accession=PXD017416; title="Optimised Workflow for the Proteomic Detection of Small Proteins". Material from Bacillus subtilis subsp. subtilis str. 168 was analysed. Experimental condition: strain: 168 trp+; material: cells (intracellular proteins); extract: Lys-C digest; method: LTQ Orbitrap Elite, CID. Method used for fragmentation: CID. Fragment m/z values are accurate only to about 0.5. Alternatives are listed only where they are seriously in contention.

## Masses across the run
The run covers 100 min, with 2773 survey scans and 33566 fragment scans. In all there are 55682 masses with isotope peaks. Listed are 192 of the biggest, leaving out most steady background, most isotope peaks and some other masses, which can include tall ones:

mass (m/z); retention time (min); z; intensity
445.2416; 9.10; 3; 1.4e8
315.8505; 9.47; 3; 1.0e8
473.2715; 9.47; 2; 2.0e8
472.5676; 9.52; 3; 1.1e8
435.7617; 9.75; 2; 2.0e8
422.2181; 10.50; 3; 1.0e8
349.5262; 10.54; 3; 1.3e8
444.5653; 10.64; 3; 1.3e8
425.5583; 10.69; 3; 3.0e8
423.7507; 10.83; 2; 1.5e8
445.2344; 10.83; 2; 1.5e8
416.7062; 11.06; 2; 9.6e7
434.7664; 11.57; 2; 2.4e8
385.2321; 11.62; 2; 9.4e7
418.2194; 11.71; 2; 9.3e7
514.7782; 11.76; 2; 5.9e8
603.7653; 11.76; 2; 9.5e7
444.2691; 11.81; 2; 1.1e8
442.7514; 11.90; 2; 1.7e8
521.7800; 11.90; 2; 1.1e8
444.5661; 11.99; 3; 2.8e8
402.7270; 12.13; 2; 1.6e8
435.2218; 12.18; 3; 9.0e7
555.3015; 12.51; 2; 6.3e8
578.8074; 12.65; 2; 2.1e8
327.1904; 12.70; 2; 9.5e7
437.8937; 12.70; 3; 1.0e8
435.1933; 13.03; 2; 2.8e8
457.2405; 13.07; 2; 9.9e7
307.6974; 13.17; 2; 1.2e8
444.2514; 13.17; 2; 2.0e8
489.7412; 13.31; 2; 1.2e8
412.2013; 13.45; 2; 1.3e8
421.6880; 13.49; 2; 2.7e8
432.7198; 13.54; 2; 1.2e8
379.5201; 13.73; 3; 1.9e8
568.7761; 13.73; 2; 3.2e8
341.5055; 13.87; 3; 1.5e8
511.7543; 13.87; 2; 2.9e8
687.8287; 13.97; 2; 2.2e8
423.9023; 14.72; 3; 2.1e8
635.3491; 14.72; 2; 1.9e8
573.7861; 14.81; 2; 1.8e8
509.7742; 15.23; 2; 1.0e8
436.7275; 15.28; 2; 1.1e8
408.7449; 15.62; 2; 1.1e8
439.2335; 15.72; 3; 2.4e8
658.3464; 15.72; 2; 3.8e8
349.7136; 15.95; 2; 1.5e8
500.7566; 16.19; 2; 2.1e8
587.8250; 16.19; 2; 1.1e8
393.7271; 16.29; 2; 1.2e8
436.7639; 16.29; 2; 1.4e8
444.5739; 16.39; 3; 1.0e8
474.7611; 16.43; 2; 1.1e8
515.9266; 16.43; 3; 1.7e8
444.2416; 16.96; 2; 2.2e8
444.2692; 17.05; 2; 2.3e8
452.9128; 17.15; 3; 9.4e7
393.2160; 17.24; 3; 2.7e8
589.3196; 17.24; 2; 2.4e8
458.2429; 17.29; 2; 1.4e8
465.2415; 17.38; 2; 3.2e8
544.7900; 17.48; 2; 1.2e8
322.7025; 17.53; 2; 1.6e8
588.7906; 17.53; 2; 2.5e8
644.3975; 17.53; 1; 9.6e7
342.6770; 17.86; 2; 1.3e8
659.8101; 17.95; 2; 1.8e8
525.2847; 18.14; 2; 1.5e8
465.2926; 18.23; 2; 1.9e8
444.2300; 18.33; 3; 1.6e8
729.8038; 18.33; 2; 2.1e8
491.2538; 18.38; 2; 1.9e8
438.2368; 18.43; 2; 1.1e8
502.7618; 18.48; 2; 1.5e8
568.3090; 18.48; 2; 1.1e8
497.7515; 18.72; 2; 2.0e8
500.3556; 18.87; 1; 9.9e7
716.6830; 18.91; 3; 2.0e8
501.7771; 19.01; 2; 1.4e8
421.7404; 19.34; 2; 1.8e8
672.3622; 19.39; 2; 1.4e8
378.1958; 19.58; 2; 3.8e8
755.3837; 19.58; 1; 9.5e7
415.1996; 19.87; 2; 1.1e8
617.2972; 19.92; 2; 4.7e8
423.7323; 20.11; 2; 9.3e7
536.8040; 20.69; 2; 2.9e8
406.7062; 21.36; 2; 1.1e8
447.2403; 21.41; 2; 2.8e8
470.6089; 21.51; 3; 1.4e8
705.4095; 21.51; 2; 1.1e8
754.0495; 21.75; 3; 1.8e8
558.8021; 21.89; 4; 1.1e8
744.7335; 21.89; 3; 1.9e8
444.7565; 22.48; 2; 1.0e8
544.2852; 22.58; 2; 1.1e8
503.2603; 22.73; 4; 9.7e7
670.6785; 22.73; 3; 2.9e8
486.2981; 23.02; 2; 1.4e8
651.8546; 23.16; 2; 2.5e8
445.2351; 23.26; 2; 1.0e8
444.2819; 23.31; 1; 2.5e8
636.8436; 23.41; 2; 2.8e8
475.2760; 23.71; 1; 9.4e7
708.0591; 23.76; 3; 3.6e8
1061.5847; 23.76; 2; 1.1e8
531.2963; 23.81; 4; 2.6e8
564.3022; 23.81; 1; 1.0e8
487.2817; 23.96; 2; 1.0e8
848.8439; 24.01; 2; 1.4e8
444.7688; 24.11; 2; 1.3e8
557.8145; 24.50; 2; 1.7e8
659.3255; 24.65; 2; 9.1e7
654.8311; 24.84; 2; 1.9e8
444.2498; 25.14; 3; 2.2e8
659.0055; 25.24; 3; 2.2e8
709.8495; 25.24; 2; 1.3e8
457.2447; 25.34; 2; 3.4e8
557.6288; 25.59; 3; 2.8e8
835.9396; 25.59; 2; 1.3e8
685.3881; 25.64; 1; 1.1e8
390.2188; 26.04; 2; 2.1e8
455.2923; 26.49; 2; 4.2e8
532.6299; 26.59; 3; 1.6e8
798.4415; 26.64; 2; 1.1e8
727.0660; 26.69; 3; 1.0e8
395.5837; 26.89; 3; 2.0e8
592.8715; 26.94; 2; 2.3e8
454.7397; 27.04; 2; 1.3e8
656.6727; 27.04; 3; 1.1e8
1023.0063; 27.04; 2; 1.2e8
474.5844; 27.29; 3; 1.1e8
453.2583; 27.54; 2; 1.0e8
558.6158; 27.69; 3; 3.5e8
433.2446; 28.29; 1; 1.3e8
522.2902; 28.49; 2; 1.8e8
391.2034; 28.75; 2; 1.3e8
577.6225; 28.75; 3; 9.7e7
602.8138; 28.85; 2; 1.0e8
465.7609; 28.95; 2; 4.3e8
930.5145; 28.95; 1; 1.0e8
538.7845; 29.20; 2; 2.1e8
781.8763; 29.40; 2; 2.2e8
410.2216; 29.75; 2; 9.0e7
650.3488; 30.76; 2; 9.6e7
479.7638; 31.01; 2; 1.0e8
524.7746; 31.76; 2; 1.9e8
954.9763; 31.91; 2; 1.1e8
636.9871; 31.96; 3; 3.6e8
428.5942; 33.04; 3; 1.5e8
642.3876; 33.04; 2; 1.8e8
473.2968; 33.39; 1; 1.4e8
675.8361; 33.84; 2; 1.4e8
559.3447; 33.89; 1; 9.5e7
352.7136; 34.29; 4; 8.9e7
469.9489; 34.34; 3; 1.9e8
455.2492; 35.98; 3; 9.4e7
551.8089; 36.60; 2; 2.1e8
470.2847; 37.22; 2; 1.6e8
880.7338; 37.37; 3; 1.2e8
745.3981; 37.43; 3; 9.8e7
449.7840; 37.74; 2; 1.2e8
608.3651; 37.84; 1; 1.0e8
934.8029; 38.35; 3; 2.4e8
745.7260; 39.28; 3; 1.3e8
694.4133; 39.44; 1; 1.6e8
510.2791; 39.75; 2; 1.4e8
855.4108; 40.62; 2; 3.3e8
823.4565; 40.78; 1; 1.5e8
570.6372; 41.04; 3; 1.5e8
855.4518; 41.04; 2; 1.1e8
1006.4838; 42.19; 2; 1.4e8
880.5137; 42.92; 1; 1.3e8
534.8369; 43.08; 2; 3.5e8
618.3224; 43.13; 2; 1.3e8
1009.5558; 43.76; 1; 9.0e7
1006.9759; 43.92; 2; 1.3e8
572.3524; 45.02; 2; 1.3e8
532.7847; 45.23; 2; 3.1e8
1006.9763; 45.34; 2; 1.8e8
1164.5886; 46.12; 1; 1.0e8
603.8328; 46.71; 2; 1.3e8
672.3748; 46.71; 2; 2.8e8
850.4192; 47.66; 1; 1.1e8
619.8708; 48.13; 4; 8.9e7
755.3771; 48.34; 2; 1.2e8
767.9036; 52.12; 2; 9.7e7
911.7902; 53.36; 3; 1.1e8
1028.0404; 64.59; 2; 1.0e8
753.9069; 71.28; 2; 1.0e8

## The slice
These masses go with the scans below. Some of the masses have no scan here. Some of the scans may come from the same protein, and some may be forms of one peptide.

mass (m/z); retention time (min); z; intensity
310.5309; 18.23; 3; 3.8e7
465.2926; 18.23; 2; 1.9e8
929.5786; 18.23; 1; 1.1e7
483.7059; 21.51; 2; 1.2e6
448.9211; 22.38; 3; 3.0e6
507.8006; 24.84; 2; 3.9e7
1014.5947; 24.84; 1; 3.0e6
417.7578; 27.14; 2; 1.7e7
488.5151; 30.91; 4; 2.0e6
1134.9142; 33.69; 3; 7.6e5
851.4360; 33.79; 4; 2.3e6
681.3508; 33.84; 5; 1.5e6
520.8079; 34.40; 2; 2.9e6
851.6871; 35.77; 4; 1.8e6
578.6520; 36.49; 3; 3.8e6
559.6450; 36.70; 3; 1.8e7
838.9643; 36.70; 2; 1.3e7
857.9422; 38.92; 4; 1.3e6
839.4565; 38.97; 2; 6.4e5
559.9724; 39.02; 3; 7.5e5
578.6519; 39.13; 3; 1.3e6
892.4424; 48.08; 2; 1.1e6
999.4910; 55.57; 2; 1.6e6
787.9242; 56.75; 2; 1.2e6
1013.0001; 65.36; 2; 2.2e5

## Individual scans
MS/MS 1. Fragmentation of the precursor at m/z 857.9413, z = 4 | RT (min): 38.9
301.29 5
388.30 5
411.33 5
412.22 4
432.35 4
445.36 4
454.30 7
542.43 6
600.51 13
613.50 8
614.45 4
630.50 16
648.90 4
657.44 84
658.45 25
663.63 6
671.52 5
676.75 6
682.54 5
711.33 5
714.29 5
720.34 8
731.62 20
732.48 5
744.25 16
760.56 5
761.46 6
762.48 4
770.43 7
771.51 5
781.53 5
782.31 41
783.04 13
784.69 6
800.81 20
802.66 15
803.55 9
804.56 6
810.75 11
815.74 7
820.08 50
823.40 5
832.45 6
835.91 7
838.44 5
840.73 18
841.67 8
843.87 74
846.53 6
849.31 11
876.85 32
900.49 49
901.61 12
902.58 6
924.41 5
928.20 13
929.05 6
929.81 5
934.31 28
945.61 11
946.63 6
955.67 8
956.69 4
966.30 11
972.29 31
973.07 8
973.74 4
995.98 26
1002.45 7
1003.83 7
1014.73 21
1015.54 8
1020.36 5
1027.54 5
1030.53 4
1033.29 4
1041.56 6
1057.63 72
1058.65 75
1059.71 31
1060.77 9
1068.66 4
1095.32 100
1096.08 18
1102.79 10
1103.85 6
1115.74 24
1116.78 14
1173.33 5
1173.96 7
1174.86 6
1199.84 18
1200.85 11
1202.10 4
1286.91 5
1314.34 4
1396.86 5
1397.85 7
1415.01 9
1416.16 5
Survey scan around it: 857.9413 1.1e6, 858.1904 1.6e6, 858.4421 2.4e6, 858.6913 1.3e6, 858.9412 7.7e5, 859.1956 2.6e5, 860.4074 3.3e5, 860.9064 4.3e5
What it could be:
1) [Delta:H(2)C(2)]-RAGYTAVISHRSGETEDSTIADIAVATNAGQIK (70%)
Protein: Enolase (eno, P37869), if the peptide is right
Peak identities: b32^3+ at 1095.32; b24^3+ at 843.87; b31^3+ at 1057.63; b23^3+ at 820.08; b26^3+ at 900.49; b22^3+ at 782.31; b25^3+ at 876.85; b28^3+ or b18^2+ at 972.29; b29^3+ at 995.98; y7 at 731.62; b8-18 at 840.73; y6 at 630.50; y8 at 802.66; b9 at 945.61; y8 M+1 at 803.55; y10-17 at 955.67; y6-17 at 613.50; b9 M+1 at 946.63; y7 M+1 at 732.48; y3 at 388.30; y4 at 445.36; y10-17 M+1 at 956.69; y6-17 M+1 at 614.45; b25^2+ at 1314.34

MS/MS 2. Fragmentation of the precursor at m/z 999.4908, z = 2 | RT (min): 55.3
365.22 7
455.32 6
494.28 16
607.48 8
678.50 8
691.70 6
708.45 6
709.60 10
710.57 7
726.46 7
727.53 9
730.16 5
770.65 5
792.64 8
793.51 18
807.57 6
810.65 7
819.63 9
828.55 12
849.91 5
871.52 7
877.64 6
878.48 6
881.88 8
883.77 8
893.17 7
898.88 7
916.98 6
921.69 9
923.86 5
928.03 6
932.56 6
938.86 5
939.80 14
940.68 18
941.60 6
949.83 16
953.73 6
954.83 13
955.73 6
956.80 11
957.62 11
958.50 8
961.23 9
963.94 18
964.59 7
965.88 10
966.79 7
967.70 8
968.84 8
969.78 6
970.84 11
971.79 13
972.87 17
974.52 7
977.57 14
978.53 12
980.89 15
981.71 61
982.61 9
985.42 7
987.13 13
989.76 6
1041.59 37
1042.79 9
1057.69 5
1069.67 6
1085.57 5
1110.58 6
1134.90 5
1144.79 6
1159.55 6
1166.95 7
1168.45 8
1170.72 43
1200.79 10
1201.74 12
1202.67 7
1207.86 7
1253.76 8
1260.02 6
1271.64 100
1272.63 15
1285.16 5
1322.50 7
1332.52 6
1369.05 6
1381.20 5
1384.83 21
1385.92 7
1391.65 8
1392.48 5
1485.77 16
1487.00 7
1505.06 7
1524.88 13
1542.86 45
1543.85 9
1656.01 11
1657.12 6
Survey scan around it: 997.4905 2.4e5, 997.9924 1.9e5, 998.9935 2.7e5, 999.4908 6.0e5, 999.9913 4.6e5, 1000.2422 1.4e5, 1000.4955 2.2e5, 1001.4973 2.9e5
What it could be:
1) VNQ[Deamidated]IGTLTETFDAIEM[Oxidation]AK (60%)
2) VN[Deamidated]QIGTLTETFDAIEM[Oxidation]AK (35%)
Protein: Enolase (eno, P37869)
Peak identities, assuming the first: y11 at 1271.64; y14 at 1542.86; y10 at 1170.72; y9 at 1041.59; y12 at 1384.83; y8 at 940.68; y7 at 793.51; y4 at 494.28; y13 at 1485.77; y11 M+1 at 1272.63; y14-18 at 1524.88; b8 at 828.55; b9 at 957.62; y15 at 1656.01; b7-18 at 709.60; b7 at 727.53; y14 M+1 at 1543.85; y15-18^2+ at 819.63; b13 at 1391.65; y11-18 at 1253.76; y5 at 607.48; b9 M+1 at 958.50; y6 at 678.50; y12 M+1 at 1385.92; y16^2+ at 893.17; b8-18 at 810.65; y3 at 365.22; y8 M+1 at 941.60; y15 M+1 at 1657.12; b13 M+1 at 1392.48

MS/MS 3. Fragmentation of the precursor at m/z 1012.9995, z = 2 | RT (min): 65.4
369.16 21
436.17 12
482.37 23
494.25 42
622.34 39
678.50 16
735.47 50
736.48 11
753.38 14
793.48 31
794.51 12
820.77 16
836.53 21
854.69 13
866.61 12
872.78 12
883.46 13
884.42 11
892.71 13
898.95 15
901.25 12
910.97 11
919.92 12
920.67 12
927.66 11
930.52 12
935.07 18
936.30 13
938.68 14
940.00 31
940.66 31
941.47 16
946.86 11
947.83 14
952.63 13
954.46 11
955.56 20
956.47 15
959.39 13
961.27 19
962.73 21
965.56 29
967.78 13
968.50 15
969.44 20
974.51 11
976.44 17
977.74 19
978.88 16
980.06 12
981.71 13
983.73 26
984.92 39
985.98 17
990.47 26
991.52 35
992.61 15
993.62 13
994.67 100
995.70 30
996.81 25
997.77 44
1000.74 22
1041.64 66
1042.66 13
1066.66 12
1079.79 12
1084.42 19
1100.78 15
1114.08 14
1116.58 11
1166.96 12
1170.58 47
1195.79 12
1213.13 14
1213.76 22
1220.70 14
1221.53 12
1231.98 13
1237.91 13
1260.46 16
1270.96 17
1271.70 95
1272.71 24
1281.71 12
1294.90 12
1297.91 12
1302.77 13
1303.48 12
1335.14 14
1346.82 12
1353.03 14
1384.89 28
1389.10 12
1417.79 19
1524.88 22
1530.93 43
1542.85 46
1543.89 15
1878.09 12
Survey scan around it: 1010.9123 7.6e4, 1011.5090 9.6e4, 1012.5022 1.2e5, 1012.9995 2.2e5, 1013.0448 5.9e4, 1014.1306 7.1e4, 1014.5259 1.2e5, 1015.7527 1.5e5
What it could be:
1) [Formyl]-VNQIGTLTETFDAIEM[Oxidation]AK (70%)
Protein: Enolase (eno, P37869), if the peptide is right
Peak identities: y11 at 1271.70; y9 at 1041.64; y10 at 1170.58; y14 at 1542.85; y4 at 494.25; y7 at 793.48; y8 at 940.66; y12 at 1384.89; y11 M+1 at 1272.71; y14-18 at 1524.88; y6 at 678.50; y8 M+1 at 941.47; y14 M+1 at 1543.89; y16^2+ at 892.71; y9 M+1 at 1042.66; y7 M+1 at 794.51

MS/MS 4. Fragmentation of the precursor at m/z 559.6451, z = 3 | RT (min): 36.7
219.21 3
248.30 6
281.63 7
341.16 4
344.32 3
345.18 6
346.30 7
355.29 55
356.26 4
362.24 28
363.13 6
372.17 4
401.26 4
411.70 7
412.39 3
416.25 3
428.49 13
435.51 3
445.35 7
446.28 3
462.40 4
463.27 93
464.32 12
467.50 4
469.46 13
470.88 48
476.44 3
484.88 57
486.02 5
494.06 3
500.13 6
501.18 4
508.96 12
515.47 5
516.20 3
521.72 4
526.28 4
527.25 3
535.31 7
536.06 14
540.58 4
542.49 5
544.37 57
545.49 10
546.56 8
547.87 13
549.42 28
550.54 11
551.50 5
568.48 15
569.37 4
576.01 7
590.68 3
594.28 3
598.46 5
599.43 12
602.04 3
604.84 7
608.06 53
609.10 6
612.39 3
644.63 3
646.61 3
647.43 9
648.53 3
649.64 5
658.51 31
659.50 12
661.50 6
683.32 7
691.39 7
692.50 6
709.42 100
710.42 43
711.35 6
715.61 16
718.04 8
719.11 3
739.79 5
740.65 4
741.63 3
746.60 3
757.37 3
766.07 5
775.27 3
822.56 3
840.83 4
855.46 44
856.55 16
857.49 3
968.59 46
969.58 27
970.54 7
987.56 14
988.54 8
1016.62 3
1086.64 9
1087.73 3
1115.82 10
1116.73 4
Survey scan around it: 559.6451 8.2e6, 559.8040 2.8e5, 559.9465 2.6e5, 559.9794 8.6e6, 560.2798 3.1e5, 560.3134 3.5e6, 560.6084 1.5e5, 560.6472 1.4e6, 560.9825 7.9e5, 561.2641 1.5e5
What it could be:
1) KVQLVGDDLFVTNTK (99%)
Protein: Enolase (eno, P37869)
Peak identities: y6 at 709.42; y4 at 463.27; b9^2+ at 484.88; y5-18 at 544.37; y6^2+ at 355.29; b11^2+ at 608.06; b9 at 968.59; b8 at 855.46; y6 M+1 at 710.42; b12^2+ at 658.51; b10-18^2+ at 549.42; y3 at 362.24; b9 M+1 at 969.58; b8 M+1 at 856.55; b13^2+ at 715.61; b5 at 568.48; y8^2+ or b4 at 469.46; b8^2+ at 428.49; y4 M+1 at 464.32; y5-18 M+1 at 545.49; y11^2+ at 604.84; y6-18 at 691.39; y3 M+1 at 363.13; y3-17 at 345.18; y12^2+ at 661.50; b5 M+1 at 569.37; y7 at 822.56

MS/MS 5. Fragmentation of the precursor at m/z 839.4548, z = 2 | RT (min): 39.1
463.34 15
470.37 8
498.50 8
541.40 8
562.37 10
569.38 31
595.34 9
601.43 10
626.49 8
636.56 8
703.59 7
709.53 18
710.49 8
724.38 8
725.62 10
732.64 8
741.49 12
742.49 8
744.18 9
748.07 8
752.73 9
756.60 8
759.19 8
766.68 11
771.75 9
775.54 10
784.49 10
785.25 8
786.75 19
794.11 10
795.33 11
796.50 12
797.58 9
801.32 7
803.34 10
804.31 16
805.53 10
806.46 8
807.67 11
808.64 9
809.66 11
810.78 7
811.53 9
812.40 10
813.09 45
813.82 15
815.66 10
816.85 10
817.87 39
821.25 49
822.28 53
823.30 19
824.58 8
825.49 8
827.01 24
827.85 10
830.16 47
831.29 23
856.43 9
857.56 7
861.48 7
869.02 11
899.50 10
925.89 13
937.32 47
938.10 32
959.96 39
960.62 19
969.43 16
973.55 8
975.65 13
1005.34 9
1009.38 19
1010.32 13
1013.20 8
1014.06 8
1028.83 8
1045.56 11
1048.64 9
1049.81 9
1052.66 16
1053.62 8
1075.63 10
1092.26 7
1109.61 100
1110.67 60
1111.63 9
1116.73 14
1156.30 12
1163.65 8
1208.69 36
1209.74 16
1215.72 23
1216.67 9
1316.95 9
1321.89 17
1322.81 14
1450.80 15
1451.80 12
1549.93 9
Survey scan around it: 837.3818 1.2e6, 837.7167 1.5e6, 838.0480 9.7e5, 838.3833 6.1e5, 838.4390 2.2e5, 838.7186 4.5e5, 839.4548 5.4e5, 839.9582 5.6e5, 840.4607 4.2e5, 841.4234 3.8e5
Against scan 4, the neutral mass is about 0.98 Da heavier. Shared peaks include scan 4's y4, y6 and y7.
What it could be:
1) KVQ[Deamidated]LVGDDLFVTNTK (98%)
Protein: Enolase (eno, P37869)
Peak identities: y10 at 1109.61; y10 M+1 at 1110.67; y7 at 822.28; y8 at 937.32; p-18^2+ at 830.16; y11 at 1208.69; b5 at 569.38; b11 at 1215.72; y7 M+1 at 823.30; y6 at 709.53; y12 at 1321.89; y11 M+1 at 1209.74; b9 at 969.43; y9 at 1052.66; y4 at 463.34; y13 at 1450.80; y12 M+1 at 1322.81; b10 at 1116.73; b7 at 741.49; y13 M+1 at 1451.80; y5 at 562.37; y14^2+ at 775.54; b11 M+1 at 1216.67; b12 at 1316.95; y14 at 1549.93; b8 at 856.43; y6 M+1 at 710.49; b7-17 at 724.38; b6 at 626.49; b4 at 470.37; y9 M+1 at 1053.62; a5 at 541.40

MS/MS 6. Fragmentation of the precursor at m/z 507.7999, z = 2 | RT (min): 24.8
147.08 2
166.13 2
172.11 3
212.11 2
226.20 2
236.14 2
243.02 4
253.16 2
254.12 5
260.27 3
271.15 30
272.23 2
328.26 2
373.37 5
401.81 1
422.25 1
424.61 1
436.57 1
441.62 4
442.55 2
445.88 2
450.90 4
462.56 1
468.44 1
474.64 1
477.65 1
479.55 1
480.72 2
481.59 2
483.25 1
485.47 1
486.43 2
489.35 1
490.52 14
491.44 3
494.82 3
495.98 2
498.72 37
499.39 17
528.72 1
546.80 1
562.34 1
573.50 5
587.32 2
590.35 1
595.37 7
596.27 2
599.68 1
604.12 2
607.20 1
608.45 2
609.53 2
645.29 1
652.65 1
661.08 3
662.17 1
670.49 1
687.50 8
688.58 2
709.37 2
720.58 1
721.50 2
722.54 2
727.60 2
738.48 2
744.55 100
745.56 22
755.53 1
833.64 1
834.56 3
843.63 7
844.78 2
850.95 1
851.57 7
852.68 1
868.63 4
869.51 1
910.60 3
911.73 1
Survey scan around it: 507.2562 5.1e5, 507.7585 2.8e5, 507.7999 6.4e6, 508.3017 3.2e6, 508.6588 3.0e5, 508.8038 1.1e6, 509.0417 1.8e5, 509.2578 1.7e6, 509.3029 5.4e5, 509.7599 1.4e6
What it could be:
1) NGVGNSILIK (99%)
Protein: Enolase (eno, P37869)
Peak identities: y7 at 744.55; p-18^2+ at 498.72; b3 at 271.15; y7 M+1 at 745.56; y6 at 687.50; y8 at 843.63; b9-17 at 851.57; b3-17 at 254.12; y5 at 573.50; y3 at 373.37; b9 at 868.63; y9^2+ at 450.90; b2 at 172.11; y2 at 260.27; y4 at 486.43; b8-17 at 738.48; b4 at 328.26; y8 M+1 at 844.78; y6 M+1 at 688.58; b9 M+1 at 869.51; b9-17 M+1 at 852.68

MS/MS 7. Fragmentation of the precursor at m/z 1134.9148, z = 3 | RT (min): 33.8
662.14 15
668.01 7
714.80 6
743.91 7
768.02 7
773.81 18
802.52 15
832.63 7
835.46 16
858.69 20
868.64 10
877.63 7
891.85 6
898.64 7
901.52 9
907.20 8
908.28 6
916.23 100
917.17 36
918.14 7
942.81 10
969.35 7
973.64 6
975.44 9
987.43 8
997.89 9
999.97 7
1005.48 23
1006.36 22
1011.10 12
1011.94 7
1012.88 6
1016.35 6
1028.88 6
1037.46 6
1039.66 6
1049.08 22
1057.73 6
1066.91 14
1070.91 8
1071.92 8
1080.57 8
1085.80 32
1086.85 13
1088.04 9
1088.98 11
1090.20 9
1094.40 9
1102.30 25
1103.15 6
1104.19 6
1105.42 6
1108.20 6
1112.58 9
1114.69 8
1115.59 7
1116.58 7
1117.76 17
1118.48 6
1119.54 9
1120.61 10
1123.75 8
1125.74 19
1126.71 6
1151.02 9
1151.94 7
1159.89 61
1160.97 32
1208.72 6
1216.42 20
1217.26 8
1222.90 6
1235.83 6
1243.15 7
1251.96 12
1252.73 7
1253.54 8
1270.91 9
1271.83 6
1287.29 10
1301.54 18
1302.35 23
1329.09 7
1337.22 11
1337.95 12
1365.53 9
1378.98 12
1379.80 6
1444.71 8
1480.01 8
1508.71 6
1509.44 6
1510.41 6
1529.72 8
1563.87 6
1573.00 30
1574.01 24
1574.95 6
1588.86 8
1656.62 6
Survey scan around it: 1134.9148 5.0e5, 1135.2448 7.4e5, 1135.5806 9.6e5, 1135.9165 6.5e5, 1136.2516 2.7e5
What it could be:
1) RAGYTAVISHRSGETEDSTIADIAVATNAGQIK (90%)
Protein: Enolase (eno, P37869)
Peak identities: b17^2+ at 916.23; b22^2+ at 1159.89; y11 at 1085.80; y16 at 1573.00; b21^2+ at 1102.30; y16 M+1 at 1574.01; b23^2+ at 1216.42; b16^2+ at 858.69; b22^3+ at 773.81; b25^2+ at 1301.54; y8 at 802.52; b20^2+ at 1066.91; y11 M+1 at 1086.85; b24^2+ at 1251.96; y9 or b9-18 at 901.52; b28^2+ at 1444.71; b29^2+ at 1480.01; b8 at 832.63; b10-17 at 1039.66

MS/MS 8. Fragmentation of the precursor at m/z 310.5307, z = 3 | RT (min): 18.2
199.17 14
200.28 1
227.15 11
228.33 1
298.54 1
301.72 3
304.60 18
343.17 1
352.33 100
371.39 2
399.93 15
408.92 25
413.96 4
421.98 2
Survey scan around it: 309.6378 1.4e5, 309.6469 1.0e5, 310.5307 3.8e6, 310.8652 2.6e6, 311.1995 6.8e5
What it could be:
1) LLTERLGK (90%)
Protein: Enolase (eno, P37869)
Peak identities: y6^2+ at 352.33; y7^2+ at 408.92; p-18^3+ at 304.60; y7-18^2+ at 399.93; a2 at 199.17; b2 at 227.15; y5^2+ at 301.72

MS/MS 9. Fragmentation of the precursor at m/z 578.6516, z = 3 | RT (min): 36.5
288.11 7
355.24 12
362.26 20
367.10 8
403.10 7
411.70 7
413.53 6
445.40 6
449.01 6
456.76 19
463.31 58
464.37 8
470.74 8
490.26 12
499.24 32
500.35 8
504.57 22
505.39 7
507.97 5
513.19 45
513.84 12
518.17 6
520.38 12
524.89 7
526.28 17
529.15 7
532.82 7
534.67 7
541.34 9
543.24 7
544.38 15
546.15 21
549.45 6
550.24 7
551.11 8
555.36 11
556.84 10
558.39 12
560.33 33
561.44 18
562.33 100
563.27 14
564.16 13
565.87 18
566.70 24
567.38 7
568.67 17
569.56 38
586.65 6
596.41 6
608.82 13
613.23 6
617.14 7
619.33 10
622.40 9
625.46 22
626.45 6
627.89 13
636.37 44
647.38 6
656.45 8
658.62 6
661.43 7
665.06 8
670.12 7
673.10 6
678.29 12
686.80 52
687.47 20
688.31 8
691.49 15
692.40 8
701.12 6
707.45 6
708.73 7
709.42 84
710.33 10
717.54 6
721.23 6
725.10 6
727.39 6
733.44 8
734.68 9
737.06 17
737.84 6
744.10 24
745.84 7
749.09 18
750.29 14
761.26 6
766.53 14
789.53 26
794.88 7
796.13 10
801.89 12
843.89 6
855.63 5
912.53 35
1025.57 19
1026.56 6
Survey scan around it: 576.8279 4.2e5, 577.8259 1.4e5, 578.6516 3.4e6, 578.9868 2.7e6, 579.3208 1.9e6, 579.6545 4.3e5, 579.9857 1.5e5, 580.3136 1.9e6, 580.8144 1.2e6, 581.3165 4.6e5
What it could be:
1) [Carbamidomethyl]-KVQLVGDDLFVTNTK (35%)
2) K[Carbamidomethyl]VQLVGDDLFVTNTK (15%)
3) KVQLVGDD[Carbamidomethyl]LFVTNTK (5%)
4) KVQLVGD[Carbamidomethyl]DLFVTNTK (5%)
Protein: Enolase (eno, P37869), if the peptide is right
Peak identities, assuming the first: y5 at 562.33; y6 at 709.42; y4 at 463.31; b12^2+ at 686.80; b9^2+ at 513.19; b11^2+ at 636.37; b8 at 912.53; b13^2+ at 744.10; b5 at 625.46; y3 at 362.26; b9 at 1025.57; b8^2+ at 456.76; y5-18 at 544.38; y5 M+1 at 563.27; y6^2+ at 355.24; y10^2+ at 555.36; y6 M+1 at 710.33; y4 M+1 at 464.37; y12^2+ at 661.43; b5 M+1 at 626.45; b9 M+1 at 1026.56

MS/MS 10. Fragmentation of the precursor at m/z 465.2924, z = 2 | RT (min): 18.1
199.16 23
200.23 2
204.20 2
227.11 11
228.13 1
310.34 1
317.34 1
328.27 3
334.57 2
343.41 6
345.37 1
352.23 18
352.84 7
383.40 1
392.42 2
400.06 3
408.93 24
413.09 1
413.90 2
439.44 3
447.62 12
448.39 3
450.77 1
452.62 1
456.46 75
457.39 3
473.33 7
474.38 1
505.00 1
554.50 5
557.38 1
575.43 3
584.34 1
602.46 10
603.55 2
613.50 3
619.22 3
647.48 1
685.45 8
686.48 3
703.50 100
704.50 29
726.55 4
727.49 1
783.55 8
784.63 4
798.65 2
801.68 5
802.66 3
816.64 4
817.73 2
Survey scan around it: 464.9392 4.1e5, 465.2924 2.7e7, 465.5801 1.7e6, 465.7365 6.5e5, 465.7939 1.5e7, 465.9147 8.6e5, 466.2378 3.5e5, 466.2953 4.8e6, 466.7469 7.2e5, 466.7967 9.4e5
Same neutral mass as scan 8, at another charge and at about the same time. The peaks in common include scan 8's b2, y6^2+ and y7^2+.
What it could be:
1) LLTERLGK (99%)
Protein: Enolase (eno, P37869)
Peak identities: y6 at 703.50; p-18^2+ at 456.46; y6 M+1 at 704.50; y7^2+ at 408.93; a2 at 199.16; y6^2+ at 352.23; b2 at 227.11; y5 at 602.46; y6-18 at 685.45; b7 at 783.55; y4 at 473.33; y7 at 816.64; b6 at 726.55; b7 M+1 at 784.63; b3 at 328.27; b5 at 613.50; b4-18 at 439.44; y5 M+1 at 603.55; y7 M+1 at 817.73; y4 M+1 at 474.38; y3 at 317.34; b6 M+1 at 727.49

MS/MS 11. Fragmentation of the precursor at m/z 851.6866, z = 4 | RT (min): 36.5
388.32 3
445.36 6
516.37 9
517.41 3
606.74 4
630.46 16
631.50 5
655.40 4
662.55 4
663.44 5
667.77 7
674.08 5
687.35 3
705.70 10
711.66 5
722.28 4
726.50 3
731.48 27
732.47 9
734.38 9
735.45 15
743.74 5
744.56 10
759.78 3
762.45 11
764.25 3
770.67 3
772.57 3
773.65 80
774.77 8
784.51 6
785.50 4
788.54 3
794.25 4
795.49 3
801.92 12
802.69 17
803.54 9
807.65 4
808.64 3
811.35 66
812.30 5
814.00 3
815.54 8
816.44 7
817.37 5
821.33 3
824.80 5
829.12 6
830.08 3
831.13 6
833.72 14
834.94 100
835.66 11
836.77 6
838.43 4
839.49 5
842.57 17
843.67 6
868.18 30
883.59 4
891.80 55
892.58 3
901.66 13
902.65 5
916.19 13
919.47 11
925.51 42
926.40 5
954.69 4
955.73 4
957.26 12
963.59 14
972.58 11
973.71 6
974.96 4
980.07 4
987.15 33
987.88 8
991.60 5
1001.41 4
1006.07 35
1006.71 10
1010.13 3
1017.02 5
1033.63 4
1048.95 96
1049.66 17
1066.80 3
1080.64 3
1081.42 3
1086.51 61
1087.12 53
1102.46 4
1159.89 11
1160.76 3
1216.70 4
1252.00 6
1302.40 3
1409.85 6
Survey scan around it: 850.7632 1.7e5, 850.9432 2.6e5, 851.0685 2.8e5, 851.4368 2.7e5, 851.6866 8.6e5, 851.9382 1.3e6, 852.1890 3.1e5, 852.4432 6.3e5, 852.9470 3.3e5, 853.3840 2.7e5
What it could be:
1) RAGYTAVISHRSGETEDSTIADIAVATNAGQIK via the M+1 peak (70%)
2) R[Deamidated]AGYTAVISHRSGETEDSTIADIAVATNAGQIK (10%)
Protein: Enolase (eno, P37869)
Peak identities, assuming the first: b24^3+ at 834.94; b31^3+ at 1048.95; b22^3+ at 773.65; b23^3+ at 811.35; b32^3+ at 1086.51; b26^3+ at 891.80; y22-18^2+ at 1087.12; b27^3+ at 925.51; b30^3+ at 1006.07; b29^3+ at 987.15; b25^3+ at 868.18; y7 at 731.48; y8 at 802.69; y6 at 630.46; b21^3+ at 735.45; b28^3+ at 963.59; b17^2+ at 916.19; y9 at 901.66; y10 at 972.58; b9 at 919.47; y17-18^2+ at 835.66; b22^2+ at 1159.89; y8 M+1 at 803.54; y7 M+1 at 732.47; y5 at 516.37; b8-17 at 815.54; y10 M+1 at 973.71; y8-18 at 784.51; y4 at 445.36; y6 M+1 at 631.50; y9-18 at 883.59; b19^2+ at 1010.13; y5 M+1 at 517.41; y3 at 388.32

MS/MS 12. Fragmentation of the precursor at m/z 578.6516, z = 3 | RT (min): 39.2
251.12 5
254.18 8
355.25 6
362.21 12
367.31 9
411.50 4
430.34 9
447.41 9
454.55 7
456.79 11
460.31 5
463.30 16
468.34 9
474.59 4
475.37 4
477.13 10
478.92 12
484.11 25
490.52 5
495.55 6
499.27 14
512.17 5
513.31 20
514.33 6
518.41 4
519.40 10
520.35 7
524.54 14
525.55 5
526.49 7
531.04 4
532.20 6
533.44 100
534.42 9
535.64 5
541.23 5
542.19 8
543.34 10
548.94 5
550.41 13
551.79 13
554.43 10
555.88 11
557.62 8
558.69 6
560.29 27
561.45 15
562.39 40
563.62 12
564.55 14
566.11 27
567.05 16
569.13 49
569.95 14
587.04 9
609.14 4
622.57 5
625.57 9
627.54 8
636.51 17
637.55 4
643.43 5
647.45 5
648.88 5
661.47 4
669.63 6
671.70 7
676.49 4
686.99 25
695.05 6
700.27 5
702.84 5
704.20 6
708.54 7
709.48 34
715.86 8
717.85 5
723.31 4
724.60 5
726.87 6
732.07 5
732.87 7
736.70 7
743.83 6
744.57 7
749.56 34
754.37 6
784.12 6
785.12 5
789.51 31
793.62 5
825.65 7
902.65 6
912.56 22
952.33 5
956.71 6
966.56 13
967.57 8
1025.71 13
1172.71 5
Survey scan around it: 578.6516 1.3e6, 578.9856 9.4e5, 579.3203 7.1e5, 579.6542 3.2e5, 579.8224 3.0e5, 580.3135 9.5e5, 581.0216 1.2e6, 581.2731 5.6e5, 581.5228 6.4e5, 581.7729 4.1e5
What it could be: none found

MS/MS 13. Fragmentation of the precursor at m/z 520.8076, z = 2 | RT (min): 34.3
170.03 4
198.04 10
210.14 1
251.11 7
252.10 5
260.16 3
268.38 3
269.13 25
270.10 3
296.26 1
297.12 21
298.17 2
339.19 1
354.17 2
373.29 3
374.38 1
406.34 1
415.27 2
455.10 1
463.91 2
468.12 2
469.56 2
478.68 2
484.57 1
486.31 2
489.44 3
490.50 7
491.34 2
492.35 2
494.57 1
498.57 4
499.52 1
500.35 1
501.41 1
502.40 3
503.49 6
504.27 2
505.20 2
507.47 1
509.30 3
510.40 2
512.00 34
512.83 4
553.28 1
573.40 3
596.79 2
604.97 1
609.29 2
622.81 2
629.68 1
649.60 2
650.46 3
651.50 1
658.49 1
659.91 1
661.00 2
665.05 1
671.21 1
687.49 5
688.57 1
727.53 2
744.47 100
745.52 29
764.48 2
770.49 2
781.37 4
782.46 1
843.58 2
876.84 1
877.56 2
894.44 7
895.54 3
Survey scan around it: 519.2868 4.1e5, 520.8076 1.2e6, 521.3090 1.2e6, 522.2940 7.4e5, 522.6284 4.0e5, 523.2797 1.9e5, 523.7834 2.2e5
Relative to scan 6, the neutral mass is about 26.02 Da heavier. Recurring here: scan 6's y2, y3, y5, y6, y7 and y8. Moved by the same mass: that scan's b2 to 198.04, b3 to 297.12, b4 to 354.17, b9 to 894.44.
What it could be:
1) [Delta:H(2)C(2)]-NGVGNSILIK (80%)
Protein: Enolase (eno, P37869), if the peptide is right
Peak identities: y7 at 744.47; p-18^2+ at 512.00; y7 M+1 at 745.52; a3 at 269.13; b3 at 297.12; b2 at 198.04; b9 at 894.44; y6 at 687.49; b8 at 781.37; a2 at 170.03; y3 at 373.29; b9 M+1 at 895.54; y5 at 573.40; y2 at 260.16; b4 at 354.17; b5 at 468.12; y8 at 843.58; b9-17 at 877.56; b8 M+1 at 782.46; y6 M+1 at 688.57; y3 M+1 at 374.38

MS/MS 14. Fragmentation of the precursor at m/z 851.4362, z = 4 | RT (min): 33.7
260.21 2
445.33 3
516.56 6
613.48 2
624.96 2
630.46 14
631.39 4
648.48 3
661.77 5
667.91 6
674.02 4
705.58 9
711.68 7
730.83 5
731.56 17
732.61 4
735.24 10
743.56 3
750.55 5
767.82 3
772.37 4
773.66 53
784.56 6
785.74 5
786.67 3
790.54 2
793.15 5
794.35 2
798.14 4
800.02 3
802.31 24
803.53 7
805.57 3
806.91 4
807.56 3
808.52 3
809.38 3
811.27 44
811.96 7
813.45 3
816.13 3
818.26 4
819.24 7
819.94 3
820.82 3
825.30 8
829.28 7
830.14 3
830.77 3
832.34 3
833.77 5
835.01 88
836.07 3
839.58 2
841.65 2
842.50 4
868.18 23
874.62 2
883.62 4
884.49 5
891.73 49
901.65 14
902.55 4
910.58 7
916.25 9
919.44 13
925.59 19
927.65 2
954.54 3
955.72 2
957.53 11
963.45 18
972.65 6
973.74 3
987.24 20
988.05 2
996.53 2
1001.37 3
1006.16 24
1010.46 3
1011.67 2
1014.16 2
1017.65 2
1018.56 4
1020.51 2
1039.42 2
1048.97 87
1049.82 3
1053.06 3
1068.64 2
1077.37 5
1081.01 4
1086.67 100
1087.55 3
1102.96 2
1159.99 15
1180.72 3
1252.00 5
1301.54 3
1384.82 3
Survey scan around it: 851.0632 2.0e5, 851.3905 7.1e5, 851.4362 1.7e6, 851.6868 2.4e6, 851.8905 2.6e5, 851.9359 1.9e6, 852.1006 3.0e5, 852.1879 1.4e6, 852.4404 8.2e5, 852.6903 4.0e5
The same neutral mass as scan 7, at another charge and at about the same time. Shared peaks include scan 7's b17^2+, b22^2+, b22^3+ and y8.
What it could be:
1) RAGYTAVISHRSGETEDSTIADIAVATNAGQIK (98%)
Protein: Enolase (eno, P37869)
Peak identities: b32^3+ at 1086.67; b24^3+ at 835.01; b31^3+ at 1048.97; b22^3+ at 773.66; b26^3+ at 891.73; b23^3+ at 811.27; y8 at 802.31; b30^3+ at 1006.16; b25^3+ at 868.18; b29^3+ at 987.24; b27^3+ at 925.59; b28^3+ at 963.45; y7 at 731.56; b22^2+ at 1159.99; y9 at 901.65; y6 at 630.46; b9 at 919.44; b21^3+ at 735.24; b17^2+ at 916.25; y10 at 972.65; y8-18 at 784.56; y9-18 at 883.62; y7 M+1 at 732.61; y6 M+1 at 631.39; y10 M+1 at 973.74; y4 at 445.33; y14 at 1384.82; y2 at 260.21

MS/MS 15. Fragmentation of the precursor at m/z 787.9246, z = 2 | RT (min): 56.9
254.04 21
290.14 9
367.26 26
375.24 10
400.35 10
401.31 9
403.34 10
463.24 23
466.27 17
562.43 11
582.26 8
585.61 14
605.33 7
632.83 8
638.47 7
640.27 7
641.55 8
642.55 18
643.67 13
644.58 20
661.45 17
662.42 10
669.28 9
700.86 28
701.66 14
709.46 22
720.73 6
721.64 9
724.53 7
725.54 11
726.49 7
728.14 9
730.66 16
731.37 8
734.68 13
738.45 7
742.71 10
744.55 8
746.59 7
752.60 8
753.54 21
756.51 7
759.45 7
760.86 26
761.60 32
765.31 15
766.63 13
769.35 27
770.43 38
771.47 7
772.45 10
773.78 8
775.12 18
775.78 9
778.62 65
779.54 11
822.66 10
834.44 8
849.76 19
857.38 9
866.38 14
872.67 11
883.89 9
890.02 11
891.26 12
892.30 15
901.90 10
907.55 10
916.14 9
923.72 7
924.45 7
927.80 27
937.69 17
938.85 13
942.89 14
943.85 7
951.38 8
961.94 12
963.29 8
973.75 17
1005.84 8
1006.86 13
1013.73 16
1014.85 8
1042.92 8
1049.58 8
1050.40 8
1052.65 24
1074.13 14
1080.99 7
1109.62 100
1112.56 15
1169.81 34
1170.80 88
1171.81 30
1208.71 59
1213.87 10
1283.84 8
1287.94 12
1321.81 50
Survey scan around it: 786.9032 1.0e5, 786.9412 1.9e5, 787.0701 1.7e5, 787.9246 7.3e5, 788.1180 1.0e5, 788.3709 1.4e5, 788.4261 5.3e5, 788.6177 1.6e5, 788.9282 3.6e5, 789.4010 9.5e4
Against scan 4, this peptide measures about 102.08 Da lighter. The peaks in common include scan 4's y4, y6, y7 and y12^2+. Moved by the same mass: that scan's b5 to 466.27 (b4 here), b8 to 753.54 (b7 here), b9 to 866.38 (b8 here).
What it could be:
1) [Delta:H(2)C(2)]-VQLVGDDLFVTNTK (80%)
Protein: Enolase (eno, P37869), if the peptide is right
Peak identities: y10 at 1109.62; p-18^2+ at 778.62; y11 at 1208.71; y12 at 1321.81; b3 at 367.26; y9 at 1052.65; y4 at 463.24; y6 at 709.46; b2 at 254.04; b7 at 753.54; b4 at 466.27; y8 at 937.69; y12^2+ at 661.45; b9 at 1013.73; b10 at 1112.56; b8 at 866.38; y8 M+1 at 938.85; y13^2+ or a7 at 725.54; y5 at 562.43; b11 at 1213.87; y7 at 822.66; b9 M+1 at 1014.85; b6 at 638.47

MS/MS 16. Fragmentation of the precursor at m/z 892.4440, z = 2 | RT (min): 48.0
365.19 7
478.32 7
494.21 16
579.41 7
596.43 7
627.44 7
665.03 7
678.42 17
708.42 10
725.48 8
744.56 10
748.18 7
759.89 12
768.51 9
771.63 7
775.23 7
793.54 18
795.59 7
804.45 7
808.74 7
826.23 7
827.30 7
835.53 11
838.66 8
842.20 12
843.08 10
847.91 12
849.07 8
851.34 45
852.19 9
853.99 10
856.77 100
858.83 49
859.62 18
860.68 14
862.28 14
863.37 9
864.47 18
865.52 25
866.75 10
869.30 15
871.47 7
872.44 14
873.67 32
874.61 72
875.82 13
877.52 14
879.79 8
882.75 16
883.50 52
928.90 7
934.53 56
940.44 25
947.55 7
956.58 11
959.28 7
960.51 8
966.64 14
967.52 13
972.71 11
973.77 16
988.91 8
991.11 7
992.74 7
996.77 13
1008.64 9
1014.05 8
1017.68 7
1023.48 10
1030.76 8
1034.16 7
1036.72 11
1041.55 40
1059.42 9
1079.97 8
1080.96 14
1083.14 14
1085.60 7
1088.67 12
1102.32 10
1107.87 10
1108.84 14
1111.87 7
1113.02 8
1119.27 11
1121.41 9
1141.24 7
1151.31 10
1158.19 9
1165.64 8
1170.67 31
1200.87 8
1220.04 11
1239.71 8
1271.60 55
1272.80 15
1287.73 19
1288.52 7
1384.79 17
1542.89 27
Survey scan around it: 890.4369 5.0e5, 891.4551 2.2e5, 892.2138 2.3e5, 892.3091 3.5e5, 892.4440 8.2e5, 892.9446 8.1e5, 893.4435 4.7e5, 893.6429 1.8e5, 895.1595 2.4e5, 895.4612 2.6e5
What it could be:
1) QIGTLTETFDAIEM[Oxidation]AK (99%)
Protein: Enolase (eno, P37869)
Peak identities: y11 at 1271.60; p-18^2+ at 883.50; y9 at 1041.55; y10 at 1170.67; y14 at 1542.89; y8 at 940.44; y7 at 793.54; y6 at 678.42; y12 at 1384.79; y4 at 494.21; b10-18 at 1088.67; y9-18 at 1023.48; b7-18 at 725.48; b6-18 at 596.43; y3 at 365.19

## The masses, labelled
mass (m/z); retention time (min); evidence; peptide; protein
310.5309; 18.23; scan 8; LLTERLGK; eno
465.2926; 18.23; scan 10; LLTERLGK; eno
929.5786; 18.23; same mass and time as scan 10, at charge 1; LLTERLGK; eno
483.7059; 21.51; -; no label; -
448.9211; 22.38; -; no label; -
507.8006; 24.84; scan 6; NGVGNSILIK; eno
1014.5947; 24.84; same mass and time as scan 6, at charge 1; NGVGNSILIK; eno
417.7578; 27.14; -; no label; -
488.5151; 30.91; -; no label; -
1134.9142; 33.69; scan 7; RAGYTAVISHRSGETEDSTIADIAVATNAGQIK; eno
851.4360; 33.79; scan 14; RAGYTAVISHRSGETEDSTIADIAVATNAGQIK; eno
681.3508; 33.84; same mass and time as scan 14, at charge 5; RAGYTAVISHRSGETEDSTIADIAVATNAGQIK; eno
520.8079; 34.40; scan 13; [Delta:H(2)C(2)]-NGVGNSILIK (uncertain); eno, if the peptide is right
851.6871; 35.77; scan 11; RAGYTAVISHRSGETEDSTIADIAVATNAGQIK via the M+1 peak (modification uncertain); eno
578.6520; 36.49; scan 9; [Carbamidomethyl]-KVQLVGDDLFVTNTK (only a guess); eno, if the peptide is right
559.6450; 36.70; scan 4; KVQLVGDDLFVTNTK; eno
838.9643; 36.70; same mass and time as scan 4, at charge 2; KVQLVGDDLFVTNTK; eno
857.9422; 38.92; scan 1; [Delta:H(2)C(2)]-RAGYTAVISHRSGETEDSTIADIAVATNAGQIK (uncertain); eno, if the peptide is right
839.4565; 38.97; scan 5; KVQ[Deamidated]LVGDDLFVTNTK; eno
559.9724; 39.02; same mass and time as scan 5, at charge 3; KVQ[Deamidated]LVGDDLFVTNTK; eno
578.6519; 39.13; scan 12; no label; -
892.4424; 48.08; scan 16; QIGTLTETFDAIEM[Oxidation]AK; eno
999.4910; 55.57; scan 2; VNQ[Deamidated]IGTLTETFDAIEM[Oxidation]AK (site uncertain); eno
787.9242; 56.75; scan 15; [Delta:H(2)C(2)]-VQLVGDDLFVTNTK (uncertain); eno, if the peptide is right
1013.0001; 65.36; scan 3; [Formyl]-VNQIGTLTETFDAIEM[Oxidation]AK (uncertain); eno, if the peptide is right

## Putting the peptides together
- Scans 2, 4, 5, 6, 7, 8, 10, 11, 14 and 16: 6 peptides of Enolase (eno, P37869). These scans cover residues 300-322 and 330-390 of its 430 residues. Scans 1, 3, 9, 13 and 15 may belong here too.